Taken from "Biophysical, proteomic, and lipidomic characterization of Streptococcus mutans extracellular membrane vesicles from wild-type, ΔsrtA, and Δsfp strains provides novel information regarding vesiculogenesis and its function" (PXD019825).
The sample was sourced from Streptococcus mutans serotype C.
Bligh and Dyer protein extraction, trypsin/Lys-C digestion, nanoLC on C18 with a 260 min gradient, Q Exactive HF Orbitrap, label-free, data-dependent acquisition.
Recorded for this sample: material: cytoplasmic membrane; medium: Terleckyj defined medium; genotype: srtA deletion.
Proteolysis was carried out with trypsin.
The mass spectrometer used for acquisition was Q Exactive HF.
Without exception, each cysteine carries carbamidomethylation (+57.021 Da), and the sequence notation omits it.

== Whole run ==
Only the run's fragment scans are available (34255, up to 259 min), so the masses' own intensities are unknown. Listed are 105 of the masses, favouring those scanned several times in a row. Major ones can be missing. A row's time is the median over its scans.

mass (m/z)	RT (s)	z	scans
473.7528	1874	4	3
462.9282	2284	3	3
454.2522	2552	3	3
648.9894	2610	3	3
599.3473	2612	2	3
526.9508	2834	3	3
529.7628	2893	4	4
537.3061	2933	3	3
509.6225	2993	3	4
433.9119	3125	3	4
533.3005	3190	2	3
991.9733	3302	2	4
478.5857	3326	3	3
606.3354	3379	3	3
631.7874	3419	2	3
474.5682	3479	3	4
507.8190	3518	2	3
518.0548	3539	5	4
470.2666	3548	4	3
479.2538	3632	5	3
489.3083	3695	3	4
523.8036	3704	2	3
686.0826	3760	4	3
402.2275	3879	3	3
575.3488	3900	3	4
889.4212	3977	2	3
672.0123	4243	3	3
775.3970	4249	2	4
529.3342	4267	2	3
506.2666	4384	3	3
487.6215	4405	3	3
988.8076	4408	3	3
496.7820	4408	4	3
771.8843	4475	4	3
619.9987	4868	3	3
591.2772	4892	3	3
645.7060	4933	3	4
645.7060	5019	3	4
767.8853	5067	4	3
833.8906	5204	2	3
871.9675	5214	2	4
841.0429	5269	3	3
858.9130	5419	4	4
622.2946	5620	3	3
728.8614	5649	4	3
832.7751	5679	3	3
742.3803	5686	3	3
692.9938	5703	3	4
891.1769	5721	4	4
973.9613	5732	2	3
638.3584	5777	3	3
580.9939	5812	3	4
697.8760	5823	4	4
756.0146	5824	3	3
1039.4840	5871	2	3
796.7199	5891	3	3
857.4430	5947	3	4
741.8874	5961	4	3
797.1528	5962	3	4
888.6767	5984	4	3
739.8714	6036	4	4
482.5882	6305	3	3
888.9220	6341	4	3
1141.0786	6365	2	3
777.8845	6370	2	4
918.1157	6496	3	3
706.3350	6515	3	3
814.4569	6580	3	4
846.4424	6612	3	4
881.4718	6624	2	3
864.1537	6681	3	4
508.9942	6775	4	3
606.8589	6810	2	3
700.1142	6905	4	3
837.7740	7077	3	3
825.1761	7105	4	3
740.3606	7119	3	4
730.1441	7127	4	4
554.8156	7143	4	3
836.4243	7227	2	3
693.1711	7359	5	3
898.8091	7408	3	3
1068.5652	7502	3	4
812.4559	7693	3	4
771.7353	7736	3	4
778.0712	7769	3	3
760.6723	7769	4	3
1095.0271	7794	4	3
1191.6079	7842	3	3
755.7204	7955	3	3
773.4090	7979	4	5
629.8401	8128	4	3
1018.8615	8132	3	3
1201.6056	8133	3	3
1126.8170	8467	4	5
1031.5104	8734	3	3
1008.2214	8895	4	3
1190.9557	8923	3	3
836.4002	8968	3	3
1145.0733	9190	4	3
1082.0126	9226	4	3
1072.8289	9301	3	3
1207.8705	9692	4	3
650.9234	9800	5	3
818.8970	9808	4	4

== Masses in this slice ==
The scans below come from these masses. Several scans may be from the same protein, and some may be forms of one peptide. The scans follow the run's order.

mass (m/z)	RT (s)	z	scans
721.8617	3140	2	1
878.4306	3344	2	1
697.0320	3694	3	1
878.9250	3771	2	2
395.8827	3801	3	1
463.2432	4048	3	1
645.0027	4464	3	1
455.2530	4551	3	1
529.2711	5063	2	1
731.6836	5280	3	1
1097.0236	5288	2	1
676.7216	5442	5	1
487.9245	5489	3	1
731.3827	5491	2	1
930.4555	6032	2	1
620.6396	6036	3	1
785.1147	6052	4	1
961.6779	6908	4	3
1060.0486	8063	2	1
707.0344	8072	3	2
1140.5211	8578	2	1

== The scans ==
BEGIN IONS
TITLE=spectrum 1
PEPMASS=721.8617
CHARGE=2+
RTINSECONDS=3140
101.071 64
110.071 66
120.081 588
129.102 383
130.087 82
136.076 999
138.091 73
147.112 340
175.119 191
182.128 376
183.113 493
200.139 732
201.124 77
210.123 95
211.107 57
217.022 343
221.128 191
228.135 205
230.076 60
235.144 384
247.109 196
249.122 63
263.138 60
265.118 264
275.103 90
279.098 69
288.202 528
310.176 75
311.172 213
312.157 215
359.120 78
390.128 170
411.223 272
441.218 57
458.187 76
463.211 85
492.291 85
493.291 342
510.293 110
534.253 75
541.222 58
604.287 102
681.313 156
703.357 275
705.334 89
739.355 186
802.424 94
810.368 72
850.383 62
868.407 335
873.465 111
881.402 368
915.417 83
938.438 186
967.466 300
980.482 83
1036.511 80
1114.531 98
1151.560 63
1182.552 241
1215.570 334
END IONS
Fragment annotation: Y immonium = 136.076 | a2 = 200.139 | F immonium = 120.081 | internal VT-H2O = 183.113 | y1-H2O = 129.102 | y1 = 147.112 | y7 = 868.407 | y10 = 1215.570 | y8 = 967.466 | y3 = 411.223 | internal TY = 265.118 | b3-NH3 = 312.157 | b3-H2O = 311.172 | b2 = 228.135 | internal TY-H2O = 247.109 | internal TF-CO = 221.128 | y6 = 739.355 | y4 = 510.293 | y9 = 1114.531 | b2-H2O = 210.123 | y4-H2O = 492.291 | b8-H2O = 915.417 | y1-NH3 = 130.087 | internal END = 359.120 | internal VT = 201.124 | internal VEND = 458.187 | y2 = 310.176 | a1 = 101.071 | internal TF = 249.122 | y7-H2O = 850.383 | internal ND = 230.076 | b2-NH3 = 211.107
Proposed peptide: QVTFVENDVTYK
Posterior probability: 99%
Alternatives: none
Likely interfering peptide: EYDYAVVNDEVK (2+), giving y5 = 604.287 | y6 = 703.357 | y7 = 802.424 | y8 = 873.465 | y10 = 1151.560

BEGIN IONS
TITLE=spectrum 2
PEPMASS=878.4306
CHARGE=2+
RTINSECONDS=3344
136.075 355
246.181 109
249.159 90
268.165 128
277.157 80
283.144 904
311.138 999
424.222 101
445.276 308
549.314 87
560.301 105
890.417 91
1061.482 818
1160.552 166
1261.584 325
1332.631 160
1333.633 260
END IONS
Fragment annotation: b2 = 311.138 | a2 = 283.144 | y10 = 1061.482 | Y immonium = 136.075 | y4 = 445.276 | y13 isotope = 1333.633 | y11 = 1160.552 | y13 = 1332.631 | y2 = 246.181 | y5 = 560.301 | b3 = 424.222 | y8 = 890.417
Proposed peptide: FYIATVGNNSEDAQVK
Posterior probability: 99%
Alternatives: none

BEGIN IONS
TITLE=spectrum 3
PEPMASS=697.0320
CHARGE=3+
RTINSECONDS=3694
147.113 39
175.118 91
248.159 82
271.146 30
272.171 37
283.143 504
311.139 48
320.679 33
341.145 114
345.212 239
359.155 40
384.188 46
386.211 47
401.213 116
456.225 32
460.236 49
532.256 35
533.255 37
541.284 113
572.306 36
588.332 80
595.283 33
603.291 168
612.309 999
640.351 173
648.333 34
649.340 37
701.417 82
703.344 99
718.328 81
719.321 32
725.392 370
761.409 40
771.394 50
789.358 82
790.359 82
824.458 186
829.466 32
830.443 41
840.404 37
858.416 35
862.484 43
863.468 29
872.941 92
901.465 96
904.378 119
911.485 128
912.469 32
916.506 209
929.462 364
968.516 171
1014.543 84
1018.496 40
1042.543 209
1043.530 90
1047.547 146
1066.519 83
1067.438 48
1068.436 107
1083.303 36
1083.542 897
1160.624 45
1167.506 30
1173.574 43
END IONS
Fragment annotation: b8 = 929.462 | y3 = 345.212 | b9 = 1042.543 | y8 = 916.506 | b5 = 640.351 | y9 = 1047.547 | b4 = 541.284 | a8 = 901.465 | b15++ = 872.941 | a9 = 1014.543 | y2 = 248.159 | y6 = 701.417 | y5 = 588.332 | b6 = 771.394 | y4 = 460.236 | y10 = 1160.624 | b10 = 1173.574 | y1 = 147.113 | b7-H2O = 840.404 | y10-NH3++ = 572.306 | b7 = 858.416 | b5++ = 320.679 | y7 = 829.466 | b8-H2O++ = 456.225 | b16-H2O++ = 912.469 | b4++ = 271.146
Proposed peptide: RQQQVMSAIMSQIKDPTK
Posterior probability: 99%
Alternatives: none
Likely interfering peptide: YFDGSVIPENPR (2+), giving y1 = 175.118 | y2 = 272.171 | b2 = 311.139 | y3 = 386.211 | y5 = 612.309 | y6 = 725.392 | y7 = 824.458 | y8 = 911.485 | y9 = 968.516 | y10 = 1083.542

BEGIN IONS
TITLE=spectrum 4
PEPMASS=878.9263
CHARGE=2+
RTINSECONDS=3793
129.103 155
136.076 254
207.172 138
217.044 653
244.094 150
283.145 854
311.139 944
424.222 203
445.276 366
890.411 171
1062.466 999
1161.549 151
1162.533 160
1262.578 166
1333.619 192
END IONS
Against scan 2, this peptide measures about 0.99 Da heavier. Recurring here: scan 2's b2, b3 and y4. Shifted by that mass: that scan's y10 to 1062.466, y13 to 1333.619.
Fragment annotation: y10 = 1062.466 | b2 = 311.139 | a2 = 283.145 | y4 = 445.276 | Y immonium = 136.076 | b3 = 424.222 | y13 = 1333.619 | y12 = 1262.578 | y1-H2O = 129.103
Proposed peptide: FYIATVGN(deam)NSEDAQVK
Posterior probability: 75%
Alternatives: FYIATVGNN(deam)SEDAQVK [15%]; another sequence or form [10%]

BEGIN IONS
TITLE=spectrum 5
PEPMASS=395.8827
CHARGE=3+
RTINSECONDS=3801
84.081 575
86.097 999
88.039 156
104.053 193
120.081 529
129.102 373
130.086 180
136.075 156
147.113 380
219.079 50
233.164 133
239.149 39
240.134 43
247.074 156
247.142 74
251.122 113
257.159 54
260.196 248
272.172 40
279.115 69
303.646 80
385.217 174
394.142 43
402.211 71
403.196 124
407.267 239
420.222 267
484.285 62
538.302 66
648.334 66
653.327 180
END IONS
Fragment annotation: L/I immonium = 86.097 | K-NH3 immonium = 84.081 | b2-H2O++ = 120.081 | y1 = 147.113 | y1-H2O = 129.102 | b3 = 420.222 | y2 = 260.196 | y3 = 407.267 | M immonium = 104.053 | y1-NH3 = 130.086 | y5 = 653.327 | D immonium = 88.039 | Y immonium = 136.075 | internal DM = 247.074 | b3-NH3 = 403.196 | internal MF-CO = 251.122 | b3-H2O = 402.211 | internal MF = 279.115 | b5 = 648.334 | y4 = 538.302 | b2 = 257.159 | internal DM-CO = 219.079 | b2-NH3 = 240.134 | internal DMF = 394.142 | b2-H2O = 239.149
Proposed peptide: KQYLDMFLK
Posterior probability: 99%
Alternatives: none

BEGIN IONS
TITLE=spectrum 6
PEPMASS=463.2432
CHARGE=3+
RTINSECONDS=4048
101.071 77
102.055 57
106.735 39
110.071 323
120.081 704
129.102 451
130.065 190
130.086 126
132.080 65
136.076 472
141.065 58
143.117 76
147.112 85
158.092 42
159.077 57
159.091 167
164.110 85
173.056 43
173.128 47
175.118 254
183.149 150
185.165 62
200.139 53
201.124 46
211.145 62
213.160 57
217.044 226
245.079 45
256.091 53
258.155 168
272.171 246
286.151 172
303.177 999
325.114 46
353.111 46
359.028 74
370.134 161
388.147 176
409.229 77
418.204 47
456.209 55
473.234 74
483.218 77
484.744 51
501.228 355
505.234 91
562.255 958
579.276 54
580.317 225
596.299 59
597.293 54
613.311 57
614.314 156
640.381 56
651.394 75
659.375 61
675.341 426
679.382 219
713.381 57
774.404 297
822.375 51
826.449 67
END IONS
Fragment annotation: y2 = 303.177 | y5 = 562.255 | y6 = 675.341 | b5 = 501.228 | y7 = 774.404 | y1 = 175.118 | b4 = 388.147 | y2-NH3 = 286.151 | b4-H2O = 370.134 | b6 = 614.314 | y4 = 505.234 | Q immonium = 101.071 | b5-H2O = 483.218 | a5 = 473.234 | internal LV-CO = 185.165 | b6-H2O = 596.299 | internal GT-H2O = 141.065 | internal LV = 213.160 | b7 = 713.381 | internal GT = 159.077 | b3-H2O = 256.091 | y3 = 418.204 | b2 = 173.056 | y1-NH3 = 158.092
Proposed peptide: DGTNILVLGSDQR
Posterior probability: 99%
Alternatives: none

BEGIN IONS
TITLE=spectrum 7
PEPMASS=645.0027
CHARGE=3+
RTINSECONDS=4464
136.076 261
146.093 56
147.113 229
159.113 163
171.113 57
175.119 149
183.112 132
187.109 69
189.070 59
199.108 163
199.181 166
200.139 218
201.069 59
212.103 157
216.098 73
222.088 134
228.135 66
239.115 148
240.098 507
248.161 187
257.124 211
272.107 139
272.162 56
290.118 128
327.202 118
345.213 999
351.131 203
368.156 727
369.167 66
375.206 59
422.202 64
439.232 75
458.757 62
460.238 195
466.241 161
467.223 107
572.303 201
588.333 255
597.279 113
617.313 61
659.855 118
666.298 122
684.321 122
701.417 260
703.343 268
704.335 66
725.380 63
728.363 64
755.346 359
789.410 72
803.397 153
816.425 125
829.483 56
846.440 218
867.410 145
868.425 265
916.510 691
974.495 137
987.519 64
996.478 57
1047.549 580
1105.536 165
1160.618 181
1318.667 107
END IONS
Relative to scan 3, this peptide measures about 156.09 Da lighter. The peaks in common include that scan's y3, y4, y5, y6, y7, y8, y9 and y10.
Fragment annotation: y3 = 345.213 | b3-NH3 = 368.156 | y8 = 916.510 | y9 = 1047.549 | b2-NH3 = 240.098 | b7-H2O = 755.346 | b8-H2O = 868.425 | y6 = 701.417 | y5 = 588.333 | y1 = 147.113 | internal QV-CO = 200.139 | b2 = 257.124 | y10-NH3++ = 572.303 | y4 = 460.238 | y2 = 248.161 | y10 = 1160.618 | internal PT = 199.108 | b4-H2O = 466.241 | b2-H2O = 239.115 | internal MSA-H2O = 272.107 | internal MSA = 290.118 | b6-H2O = 684.321 | y12++ = 659.855 | y3-H2O = 327.202 | b5-H2O = 597.279 | b4-NH3 = 467.223 | internal SQ = 216.098 | internal QV = 228.135 | y13++ = 725.380 | y8++ = 458.757 | internal PT-CO = 171.113 | internal SAI = 272.162 | y7 = 829.483
Proposed peptide: QQQVMSAIMSQIKDPTK
Posterior probability: 99%
Alternatives: none

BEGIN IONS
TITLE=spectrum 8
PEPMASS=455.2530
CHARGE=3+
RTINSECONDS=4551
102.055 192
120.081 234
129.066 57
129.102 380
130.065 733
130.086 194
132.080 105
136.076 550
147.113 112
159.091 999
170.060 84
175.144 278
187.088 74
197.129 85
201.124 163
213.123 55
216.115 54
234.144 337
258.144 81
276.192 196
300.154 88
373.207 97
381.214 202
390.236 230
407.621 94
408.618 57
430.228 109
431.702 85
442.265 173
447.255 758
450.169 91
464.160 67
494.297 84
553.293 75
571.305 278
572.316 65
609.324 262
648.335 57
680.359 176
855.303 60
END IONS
Fragment annotation: y1-H2O = 129.102 | y2 = 234.144 | b5 = 571.305 | y5 = 609.324 | F immonium = 120.081 | y3 = 381.214 | y1-NH3 = 130.086 | E immonium = 102.055 | y6 = 680.359 | b4 = 442.265 | y1 = 147.113 | internal LAD = 300.154 | y4 = 494.297 | b2 = 258.144 | b5-H2O = 553.293 | b4-NH3++ = 213.123
Proposed peptide: KEALELADIFSK
Posterior probability: 99%
Alternatives: none

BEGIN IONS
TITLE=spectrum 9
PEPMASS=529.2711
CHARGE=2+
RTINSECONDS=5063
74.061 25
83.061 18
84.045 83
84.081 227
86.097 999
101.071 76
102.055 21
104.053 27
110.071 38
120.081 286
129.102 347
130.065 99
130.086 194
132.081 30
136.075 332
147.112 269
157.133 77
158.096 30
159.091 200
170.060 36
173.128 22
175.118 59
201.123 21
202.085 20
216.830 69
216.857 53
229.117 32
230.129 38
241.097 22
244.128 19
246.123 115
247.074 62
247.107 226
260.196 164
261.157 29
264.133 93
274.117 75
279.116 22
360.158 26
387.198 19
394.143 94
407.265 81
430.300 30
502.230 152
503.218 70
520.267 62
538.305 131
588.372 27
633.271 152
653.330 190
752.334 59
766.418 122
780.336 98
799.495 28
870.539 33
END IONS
Against scan 5, the neutral mass is about 128.10 Da lighter. Recurring here: scan 5's y1, y2, y3, y4 and y5.
Fragment annotation: L/I immonium = 86.097 | y1-H2O = 129.102 | Y immonium = 136.075 | F immonium = 120.081 | y1 = 147.112 | K-NH3 immonium = 84.081 | y1-NH3 = 130.086 | y5 = 653.330 | y2 = 260.196 | b5-H2O = 633.271 | b4-H2O = 502.230 | y4 = 538.305 | y6 = 766.418 | b6-H2O = 780.336 | internal DMF = 394.143 | a2 = 264.133 | Q-NH3 immonium = 84.045 | y3 = 407.265 | a1 = 101.071 | b2-H2O = 274.117 | b4-NH3 = 503.218 | precursor-H2O++ = 520.267 | internal DM = 247.074 | internal LD = 229.117 | internal FL = 261.157 | M immonium = 104.053 | internal LDM = 360.158 | internal MF = 279.116 | internal LD-CO = 201.123 | b3-H2O = 387.198
Proposed peptide: QYLDMFLK
Posterior probability: 99%
Alternatives: none

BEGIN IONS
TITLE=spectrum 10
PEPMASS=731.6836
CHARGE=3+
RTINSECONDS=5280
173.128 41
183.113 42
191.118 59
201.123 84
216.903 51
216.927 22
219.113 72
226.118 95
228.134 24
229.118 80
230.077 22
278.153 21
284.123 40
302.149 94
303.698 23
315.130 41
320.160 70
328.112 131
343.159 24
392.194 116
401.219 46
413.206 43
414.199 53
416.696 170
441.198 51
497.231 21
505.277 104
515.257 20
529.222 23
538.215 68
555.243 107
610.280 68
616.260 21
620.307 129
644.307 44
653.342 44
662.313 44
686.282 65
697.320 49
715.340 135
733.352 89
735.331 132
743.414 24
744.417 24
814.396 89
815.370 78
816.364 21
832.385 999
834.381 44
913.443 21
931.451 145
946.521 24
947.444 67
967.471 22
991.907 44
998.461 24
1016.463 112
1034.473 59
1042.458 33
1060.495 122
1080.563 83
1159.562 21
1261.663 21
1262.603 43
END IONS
Fragment annotation: y7 = 832.385 | y7++ = 416.696 | y8 = 931.451 | b8-H2O = 715.340 | y6 = 735.331 | internal PDD = 328.112 | y5 = 620.307 | y9 = 1060.495 | y3 = 392.194 | b11-H2O = 1016.463 | internal PDDLN = 555.243 | y4 = 505.277 | b3-H2O = 302.149 | b8 = 733.352 | internal TV = 201.123 | internal VE = 229.118 | b2 = 219.113 | b3 = 320.160 | b10 = 947.444 | internal PDDLNM = 686.282 | b11 = 1034.473 | a2 = 191.118 | internal EVPD = 441.198 | b4-H2O = 401.219 | b7-H2O = 644.307 | b7 = 662.313 | internal TV-H2O = 183.113 | internal GGEA = 315.130 | internal TV-CO = 173.128 | internal DLN = 343.159 | internal LN = 228.134 | y10 = 1159.562 | y2 = 278.153 | y8-H2O = 913.443 | b6-H2O = 515.257
Proposed peptide: FATVGGEAVDSVEVPDDLNMK
Posterior probability: 99%
Alternatives: none

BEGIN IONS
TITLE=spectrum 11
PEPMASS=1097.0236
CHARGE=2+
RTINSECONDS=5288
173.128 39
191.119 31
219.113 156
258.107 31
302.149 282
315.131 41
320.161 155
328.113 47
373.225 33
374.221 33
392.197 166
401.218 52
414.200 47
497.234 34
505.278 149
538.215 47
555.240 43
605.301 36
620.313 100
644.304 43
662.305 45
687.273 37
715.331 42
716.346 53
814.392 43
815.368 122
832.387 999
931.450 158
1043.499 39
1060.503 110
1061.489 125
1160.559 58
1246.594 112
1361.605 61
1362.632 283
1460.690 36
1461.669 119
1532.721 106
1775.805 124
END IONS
The same neutral mass as scan 10, in a different charge state and at about the same time. The peaks in common include scan 10's b3, b7, y3, y4, y5, y7, y8 and y9.
Fragment annotation: y7 = 832.387 | b3-H2O = 302.149 | y3 = 392.197 | y8 = 931.450 | b2 = 219.113 | b3 = 320.161 | y4 = 505.278 | y7-NH3 = 815.368 | y11 = 1246.594 | y9 = 1060.503 | y5 = 620.313 | y12 = 1361.605 | b4-H2O = 401.218 | internal PDD = 328.113 | b7 = 662.305 | b7-H2O = 644.304 | y7-H2O = 814.392 | internal PDDLN = 555.240 | b8-H2O = 715.331 | internal GGEA = 315.131 | y13 = 1460.690 | a2 = 191.119 | internal GEA = 258.107
Proposed peptide: FATVGGEAVDSVEVPDDLNMK
Posterior probability: 99%
Alternatives: none

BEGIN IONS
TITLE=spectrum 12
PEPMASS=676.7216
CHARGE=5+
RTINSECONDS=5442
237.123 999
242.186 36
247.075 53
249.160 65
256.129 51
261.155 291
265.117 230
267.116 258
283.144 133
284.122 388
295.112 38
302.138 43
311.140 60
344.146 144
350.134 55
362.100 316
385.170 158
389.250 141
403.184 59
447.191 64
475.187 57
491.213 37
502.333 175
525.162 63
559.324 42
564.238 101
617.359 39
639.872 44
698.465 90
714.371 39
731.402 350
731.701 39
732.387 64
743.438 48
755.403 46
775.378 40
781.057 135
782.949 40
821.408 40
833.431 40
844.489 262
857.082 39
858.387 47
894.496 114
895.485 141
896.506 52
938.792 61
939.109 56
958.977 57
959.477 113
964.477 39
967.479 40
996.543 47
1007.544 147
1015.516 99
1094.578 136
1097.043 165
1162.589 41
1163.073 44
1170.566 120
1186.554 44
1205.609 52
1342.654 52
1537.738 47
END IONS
Fragment annotation: internal TY-CO = 237.123 | b3-H2O = 284.122 | y6 = 731.402 | internal MDD = 362.100 | y2 = 261.155 | y7 = 844.489 | internal YM-CO = 267.116 | internal TY = 265.117 | y4 = 502.333 | y18++ = 1097.043 | b4-H2O = 385.170 | y8 = 1007.544 | internal DDI = 344.146 | y3 = 389.250 | y9 = 1094.578 | internal FY-CO = 283.144 | y19++ = 1170.566 | y16++ isotope = 959.477 | y17++ = 1015.516 | internal YMDD = 525.162 | y23+++ = 938.792 | internal FY = 311.140 | b4 = 403.184 | internal MDDI = 475.187 | y16++ = 958.977 | internal MD = 247.075 | y10-NH3 = 1205.609 | y13 = 1537.738 | b3 = 302.138 | y14++ = 833.431 | y6-NH3 = 714.371 | y18+++ = 731.701 | y5 = 617.359 | internal YM = 295.112 | internal DDIF = 491.213 | internal LK = 242.186
Proposed peptide: DSVTYMDDIFYLNHKAEDQSYINDLKNK
Posterior probability: 99%
Alternatives: none

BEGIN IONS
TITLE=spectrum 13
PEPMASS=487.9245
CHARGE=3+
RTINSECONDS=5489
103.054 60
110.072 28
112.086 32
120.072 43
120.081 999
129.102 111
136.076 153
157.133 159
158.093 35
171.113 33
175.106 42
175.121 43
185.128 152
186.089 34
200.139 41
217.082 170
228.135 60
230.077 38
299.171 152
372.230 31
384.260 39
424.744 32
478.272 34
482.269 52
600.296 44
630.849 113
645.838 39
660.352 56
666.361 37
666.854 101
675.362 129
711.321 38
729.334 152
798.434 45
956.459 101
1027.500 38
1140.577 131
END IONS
Fragment annotation: F immonium = 120.081 | a2 = 157.133 | b3 = 299.171 | b2 = 185.128 | b10 = 1140.577 | internal NI = 228.135 | b7 = 798.434 | y2 = 175.106 | internal NI-CO = 200.139 | internal ND = 230.077
Proposed peptide: IANIEKEINDFVG
Posterior probability: 90%
Alternatives: none

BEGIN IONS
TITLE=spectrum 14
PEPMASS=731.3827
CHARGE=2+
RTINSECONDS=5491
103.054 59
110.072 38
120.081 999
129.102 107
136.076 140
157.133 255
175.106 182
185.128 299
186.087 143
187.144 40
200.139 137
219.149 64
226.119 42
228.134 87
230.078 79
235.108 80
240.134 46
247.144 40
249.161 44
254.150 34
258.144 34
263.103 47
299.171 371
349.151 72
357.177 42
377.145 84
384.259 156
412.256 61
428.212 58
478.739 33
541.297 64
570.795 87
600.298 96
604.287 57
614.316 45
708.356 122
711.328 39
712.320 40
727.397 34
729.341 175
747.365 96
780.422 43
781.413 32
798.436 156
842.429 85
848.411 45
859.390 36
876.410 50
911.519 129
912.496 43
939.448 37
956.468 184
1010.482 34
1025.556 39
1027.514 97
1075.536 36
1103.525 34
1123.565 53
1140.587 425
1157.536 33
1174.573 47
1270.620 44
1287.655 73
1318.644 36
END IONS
Same neutral mass as scan 13, at another charge and at about the same time. Shared peaks include that scan's b2, b3, b7, b10 and y2.
Fragment annotation: F immonium = 120.081 | b10 = 1140.587 | b3 = 299.171 | b2 = 185.128 | a2 = 157.133 | y2 = 175.106 | a4 = 384.259 | b7 = 798.436 | internal AN = 186.087 | internal NI-CO = 200.139 | b8 = 911.519 | b10++ = 570.795 | internal NI = 228.134 | internal NDF = 377.145 | internal DF-CO = 235.108 | internal ND = 230.078 | b11 = 1287.655 | b5 = 541.297 | internal FV-CO = 219.149 | b4 = 412.256 | internal ANIE = 428.212 | b10-NH3 = 1123.565 | internal DF = 263.103 | internal EK-H2O = 240.134 | b11-NH3 = 1270.620 | b7-H2O = 780.422 | internal NIE = 357.177 | internal FV = 247.144 | b9 = 1025.556 | internal EK = 258.144 | b7-NH3 = 781.413
Proposed peptide: IANIEKEINDFVG
Posterior probability: 99%
Alternatives: none

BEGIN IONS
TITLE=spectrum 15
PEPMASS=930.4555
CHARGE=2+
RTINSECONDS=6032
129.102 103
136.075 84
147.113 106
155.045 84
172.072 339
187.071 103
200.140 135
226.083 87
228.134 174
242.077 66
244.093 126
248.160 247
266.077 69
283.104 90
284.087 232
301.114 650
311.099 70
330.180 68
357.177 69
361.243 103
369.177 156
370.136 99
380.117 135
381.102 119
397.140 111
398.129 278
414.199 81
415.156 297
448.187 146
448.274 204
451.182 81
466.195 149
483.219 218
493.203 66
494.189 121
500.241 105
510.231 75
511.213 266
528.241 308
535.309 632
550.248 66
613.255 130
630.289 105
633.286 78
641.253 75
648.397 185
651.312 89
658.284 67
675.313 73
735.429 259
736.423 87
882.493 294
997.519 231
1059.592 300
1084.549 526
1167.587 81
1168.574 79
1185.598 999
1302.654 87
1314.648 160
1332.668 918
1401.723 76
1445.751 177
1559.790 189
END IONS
Fragment annotation: y11 = 1185.598 | y12 = 1332.668 | b3 = 301.114 | y5 = 535.309 | y10 = 1084.549 | b2 = 172.072 | b5 = 528.241 | b4 = 415.156 | y8 = 882.493 | b4-NH3 = 398.129 | b5-NH3 = 511.213 | y7 = 735.429 | y2 = 248.160 | b3-NH3 = 284.087 | y9 = 997.519 | y4 = 448.274 | y14 = 1559.790 | y6 = 648.397 | y13 = 1445.751 | internal NL = 228.134 | y12-H2O = 1314.648 | internal NL-CO = 200.140 | internal EN = 244.093 | y1 = 147.113 | y3 = 361.243 | internal GE = 187.071 | y1-H2O = 129.102 | b3-H2O = 283.104 | internal EN-H2O = 226.083 | b2-NH3 = 155.045 | y11-H2O = 1167.587 | internal FTSD = 451.182 | internal GENL = 414.199 | y11-NH3 = 1168.574 | b5-H2O = 510.231 | b6 = 675.313 | internal ENL = 357.177 | b6-NH3 = 658.284
Proposed peptide: NGENLFTSDFSISSITK
Posterior probability: 99%
Alternatives: none

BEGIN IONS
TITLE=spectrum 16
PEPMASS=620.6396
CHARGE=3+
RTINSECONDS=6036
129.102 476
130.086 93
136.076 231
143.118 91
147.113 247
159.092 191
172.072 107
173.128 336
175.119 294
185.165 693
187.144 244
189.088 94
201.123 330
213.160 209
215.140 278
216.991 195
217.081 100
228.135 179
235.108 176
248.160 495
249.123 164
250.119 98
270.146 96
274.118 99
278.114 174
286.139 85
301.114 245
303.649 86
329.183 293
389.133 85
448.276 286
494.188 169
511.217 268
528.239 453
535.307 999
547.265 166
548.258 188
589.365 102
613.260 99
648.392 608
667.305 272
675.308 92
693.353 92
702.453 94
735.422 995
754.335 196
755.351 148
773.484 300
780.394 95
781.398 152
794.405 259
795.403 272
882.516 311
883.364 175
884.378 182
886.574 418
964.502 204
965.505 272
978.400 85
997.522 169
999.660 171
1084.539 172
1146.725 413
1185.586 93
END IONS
The same neutral mass as scan 15, in a different charge state and at about the same time. Recurring here: that scan's y2, y4, y5, y6, y7, y9, y10 and y11.
Fragment annotation: y5 = 535.307 | y7 = 735.422 | y6 = 648.392 | y2 = 248.160 | y1-H2O = 129.102 | b5 = 528.239 | y4 = 448.276 | b5-NH3 = 511.217 | y1 = 147.113 | b3 = 301.114 | y10 = 1084.539 | y9 = 997.522 | b2 = 172.072 | y14++ = 780.394 | y11 = 1185.586 | y1-NH3 = 130.086 | b6 = 675.308 | b9 = 978.400
Proposed peptide: NGENLFTSDFSISSITK
Posterior probability: 99%
Alternatives: none

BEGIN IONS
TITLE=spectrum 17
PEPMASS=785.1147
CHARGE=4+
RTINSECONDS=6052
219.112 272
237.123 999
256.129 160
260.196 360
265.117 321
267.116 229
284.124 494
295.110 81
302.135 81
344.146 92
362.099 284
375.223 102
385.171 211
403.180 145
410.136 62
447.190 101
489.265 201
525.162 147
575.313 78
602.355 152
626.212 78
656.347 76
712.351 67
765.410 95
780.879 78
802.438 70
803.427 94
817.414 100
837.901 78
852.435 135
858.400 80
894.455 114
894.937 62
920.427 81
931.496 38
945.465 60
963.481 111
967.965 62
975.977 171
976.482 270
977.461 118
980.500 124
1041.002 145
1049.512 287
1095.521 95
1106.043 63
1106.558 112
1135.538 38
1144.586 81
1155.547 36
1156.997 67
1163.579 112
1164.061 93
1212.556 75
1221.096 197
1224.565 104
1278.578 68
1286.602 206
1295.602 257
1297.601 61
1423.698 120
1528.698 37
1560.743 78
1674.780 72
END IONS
Against scan 12, this peptide measures about 242.14 Da lighter. Shared peaks include that scan's b3 and b4. Shifted by that mass: that scan's y4 to 260.196 (y2 here), y5 to 375.223 (y3 here), y6 to 489.265 (y4 here), y7 to 602.355 (y5 here), y8 to 765.410 (y6 here).
Fragment annotation: internal TY-CO = 237.123 | b3-H2O = 284.124 | y2 = 260.196 | internal TY = 265.117 | y17++ = 1049.512 | internal MDD = 362.099 | y16++ isotope = 976.482 | y11 = 1295.602 | internal YM-CO = 267.116 | b4-H2O = 385.171 | y21++ = 1286.602 | y4 = 489.265 | y20++ = 1221.096 | y16++ = 975.977 | y5 = 602.355 | internal YMDD = 525.162 | y17-NH3++ = 1041.002 | b4 = 403.180 | y7 = 852.435 | y8 = 980.500 | y12 = 1423.698 | y15++ = 894.455 | y19++ = 1163.579 | y8-NH3 = 963.481 | y10 = 1224.565 | y3 = 375.223 | y6 = 765.410 | y9 = 1095.521 | internal DDI = 344.146 | internal YM = 295.110 | b3 = 302.135 | y13 = 1560.743 | y14++ = 837.901 | y13++ = 780.879 | y20-NH3++ = 1212.556 | y14 = 1674.780 | y11-NH3 = 1278.578 | y12++ = 712.351 | y18++ = 1106.043 | internal YMD = 410.136
Proposed peptide: DSVTYMDDIFYLNHKAEDQSYINDLK
Posterior probability: 99%
Alternatives: none

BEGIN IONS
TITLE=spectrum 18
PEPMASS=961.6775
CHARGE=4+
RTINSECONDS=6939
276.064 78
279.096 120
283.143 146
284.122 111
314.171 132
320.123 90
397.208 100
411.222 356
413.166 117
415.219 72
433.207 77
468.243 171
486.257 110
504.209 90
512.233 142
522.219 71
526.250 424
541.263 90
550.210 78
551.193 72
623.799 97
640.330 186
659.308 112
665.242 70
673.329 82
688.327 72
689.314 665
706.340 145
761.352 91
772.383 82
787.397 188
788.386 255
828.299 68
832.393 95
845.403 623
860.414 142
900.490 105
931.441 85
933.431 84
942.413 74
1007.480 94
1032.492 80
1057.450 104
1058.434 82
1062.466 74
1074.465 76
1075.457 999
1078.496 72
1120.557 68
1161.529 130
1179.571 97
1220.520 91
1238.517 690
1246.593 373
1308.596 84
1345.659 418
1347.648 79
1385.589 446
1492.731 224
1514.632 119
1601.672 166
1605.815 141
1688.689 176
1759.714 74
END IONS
Fragment annotation: -
Proposed peptide: none found

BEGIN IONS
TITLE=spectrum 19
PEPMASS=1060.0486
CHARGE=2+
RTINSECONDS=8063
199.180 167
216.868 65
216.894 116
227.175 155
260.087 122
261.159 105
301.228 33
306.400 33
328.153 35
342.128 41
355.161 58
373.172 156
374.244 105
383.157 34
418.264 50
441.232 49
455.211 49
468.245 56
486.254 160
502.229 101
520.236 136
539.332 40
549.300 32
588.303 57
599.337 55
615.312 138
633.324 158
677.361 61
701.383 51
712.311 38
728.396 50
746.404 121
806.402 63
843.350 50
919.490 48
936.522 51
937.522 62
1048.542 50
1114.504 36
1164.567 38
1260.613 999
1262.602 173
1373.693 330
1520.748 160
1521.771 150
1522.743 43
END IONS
Fragment annotation: y11 = 1260.613 | y12 = 1373.693 | a2 = 199.180 | b5 = 486.254 | y13 = 1520.748 | internal LSGD = 373.172 | b2 = 227.175 | internal SGD = 260.087 | b7 = 746.404 | internal LF = 261.159 | internal LFL = 374.244 | internal IEQM = 502.229 | y7 = 806.402 | y6 = 677.361 | b5-H2O = 468.245 | b6 = 599.337 | y4 = 418.264 | y9 = 1048.542 | b7-H2O = 728.396 | internal LPDE = 455.211 | y8 = 919.490 | internal PDE = 342.128 | internal PDEIEQ = 712.311 | y5 = 549.300
Proposed peptide: LLSGDLFLPDEIEQMTGIK
Posterior probability: 99%
Alternatives: none

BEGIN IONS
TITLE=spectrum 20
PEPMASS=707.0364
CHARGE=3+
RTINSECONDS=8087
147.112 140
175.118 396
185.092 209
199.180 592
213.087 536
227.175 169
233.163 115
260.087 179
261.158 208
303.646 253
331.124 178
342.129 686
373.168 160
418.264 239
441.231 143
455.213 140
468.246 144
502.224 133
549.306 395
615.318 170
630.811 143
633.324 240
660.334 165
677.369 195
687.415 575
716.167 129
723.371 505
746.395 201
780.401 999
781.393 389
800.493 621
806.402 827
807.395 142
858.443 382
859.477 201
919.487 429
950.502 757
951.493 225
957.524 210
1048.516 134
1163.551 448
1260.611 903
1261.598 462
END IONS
The same neutral mass as scan 19, in a different charge state and at about the same time. Recurring here: that scan's b2, b7, y4, y5, y6, y7, y8 and y11.
Fragment annotation: y11 = 1260.611 | y7 = 806.402 | internal PDE = 342.129 | a2 = 199.180 | y10 = 1163.551 | y8 = 919.487 | y5 = 549.306 | y4 = 418.264 | b7 = 746.395 | b8 = 859.477 | y6 = 677.369 | internal SGD = 260.087 | b2 = 227.175 | y6-NH3 = 660.334 | internal LSGD = 373.168 | b5-H2O = 468.246 | y11++ = 630.811 | y1 = 147.112 | internal LPDE = 455.213 | y9 = 1048.516
Proposed peptide: LLSGDLFLPDEIEQMTGIK
Posterior probability: 98%
Alternatives: none

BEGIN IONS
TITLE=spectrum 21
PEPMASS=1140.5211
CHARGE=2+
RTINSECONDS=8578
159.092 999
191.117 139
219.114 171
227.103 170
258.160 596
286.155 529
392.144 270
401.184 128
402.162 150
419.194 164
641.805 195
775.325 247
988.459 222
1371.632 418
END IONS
Fragment annotation: W immonium = 159.092 | internal VW-CO = 258.160 | internal VW = 286.155 | b13 = 1371.632 | internal FED = 392.144 | b7 = 775.325 | b2 = 219.114 | internal PE = 227.103 | y3 = 419.194 | internal AQDS = 402.162 | a2 = 191.117 | y3-H2O = 401.184
Proposed peptide: FAQDSPEPELSVAFEDVWVD
Posterior probability: 60%
Alternatives: another sequence or form [40%]

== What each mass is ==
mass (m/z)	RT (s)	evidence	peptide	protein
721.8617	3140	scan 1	QVTFVENDVTYK	birA
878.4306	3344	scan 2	FYIATVGNNSEDAQVK	Phosphoglucomutase (A0AAX1K4R5)
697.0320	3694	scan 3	RQQQVMSAIMSQIKDPTK	Regulatory protein MsrR (A0AAX1K4H7)
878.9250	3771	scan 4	FYIATVGN(deam)NSEDAQVK (site uncertain)	Phosphoglucomutase (A0AAX1K4R5)
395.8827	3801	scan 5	KQYLDMFLK	Thiamine pyrophosphate-dependent dehydrogenase E1 component subunit alpha (A0AAX1K1M4)
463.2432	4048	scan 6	DGTNILVLGSDQR	Regulatory protein MsrR (A0AAX1K4H7)
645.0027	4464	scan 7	QQQVMSAIMSQIKDPTK	Regulatory protein MsrR (A0AAX1K4H7)
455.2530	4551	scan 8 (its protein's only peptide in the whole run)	KEALELADIFSK	SUF system NifU family Fe-S cluster assembly protein (A0AAX1K1Z6) (rests on one peptide)
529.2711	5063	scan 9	QYLDMFLK	Thiamine pyrophosphate-dependent dehydrogenase E1 component subunit alpha (A0AAX1K1M4)
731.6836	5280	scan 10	FATVGGEAVDSVEVPDDLNMK	Regulatory protein MsrR (A0AAX1K4H7)
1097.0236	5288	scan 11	FATVGGEAVDSVEVPDDLNMK	Regulatory protein MsrR (A0AAX1K4H7)
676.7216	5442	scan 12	DSVTYMDDIFYLNHKAEDQSYINDLKNK	lepB
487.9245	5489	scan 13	IANIEKEINDFVG	Phosphoglucomutase (A0AAX1K4R5)
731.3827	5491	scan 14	IANIEKEINDFVG	Phosphoglucomutase (A0AAX1K4R5)
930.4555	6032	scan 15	NGENLFTSDFSISSITK	lepB
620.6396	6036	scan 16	NGENLFTSDFSISSITK	lepB
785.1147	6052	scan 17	DSVTYMDDIFYLNHKAEDQSYINDLK	lepB
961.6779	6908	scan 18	unknown	-
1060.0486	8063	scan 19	LLSGDLFLPDEIEQMTGIK	birA
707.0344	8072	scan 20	LLSGDLFLPDEIEQMTGIK	birA
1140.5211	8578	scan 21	FAQDSPEPELSVAFEDVWVD (uncertain)	Thiamine pyrophosphate-dependent dehydrogenase E1 component subunit alpha (A0AAX1K1M4), if the peptide is right

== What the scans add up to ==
- Scans 1, 19 and 20: 2 peptides of Bifunctional ligase/repressor BirA (birA, Q8DT18). These scans cover residues 58-76 and 266-277 of its 311 residues.
- Scans 2, 4, 13 and 14: 2 peptides of Phosphoglucomutase (IGS65_002860, A0AAX1K4R5). These scans cover residues 543-571 of its 571 residues.
- Scans 3, 6, 7, 10 and 11: 4 peptides of Regulatory protein MsrR (IGS65_004160, A0AAX1K4H7). These scans cover residues 184-196, 307-327 and 367-384 of its 462 residues.
- Scans 5 and 9: 2 peptides of Thiamine pyrophosphate-dependent dehydrogenase E1 component subunit alpha (IGS65_008290, A0AAX1K1M4). These scans cover residues 16-24 of its 331 residues. Scan 21 may belong here too.
- Scans 12, 15, 16 and 17: 3 peptides of Signal peptidase I (lepB, Q8DTX9). These scans cover residues 81-108 and 113-129 of its 184 residues.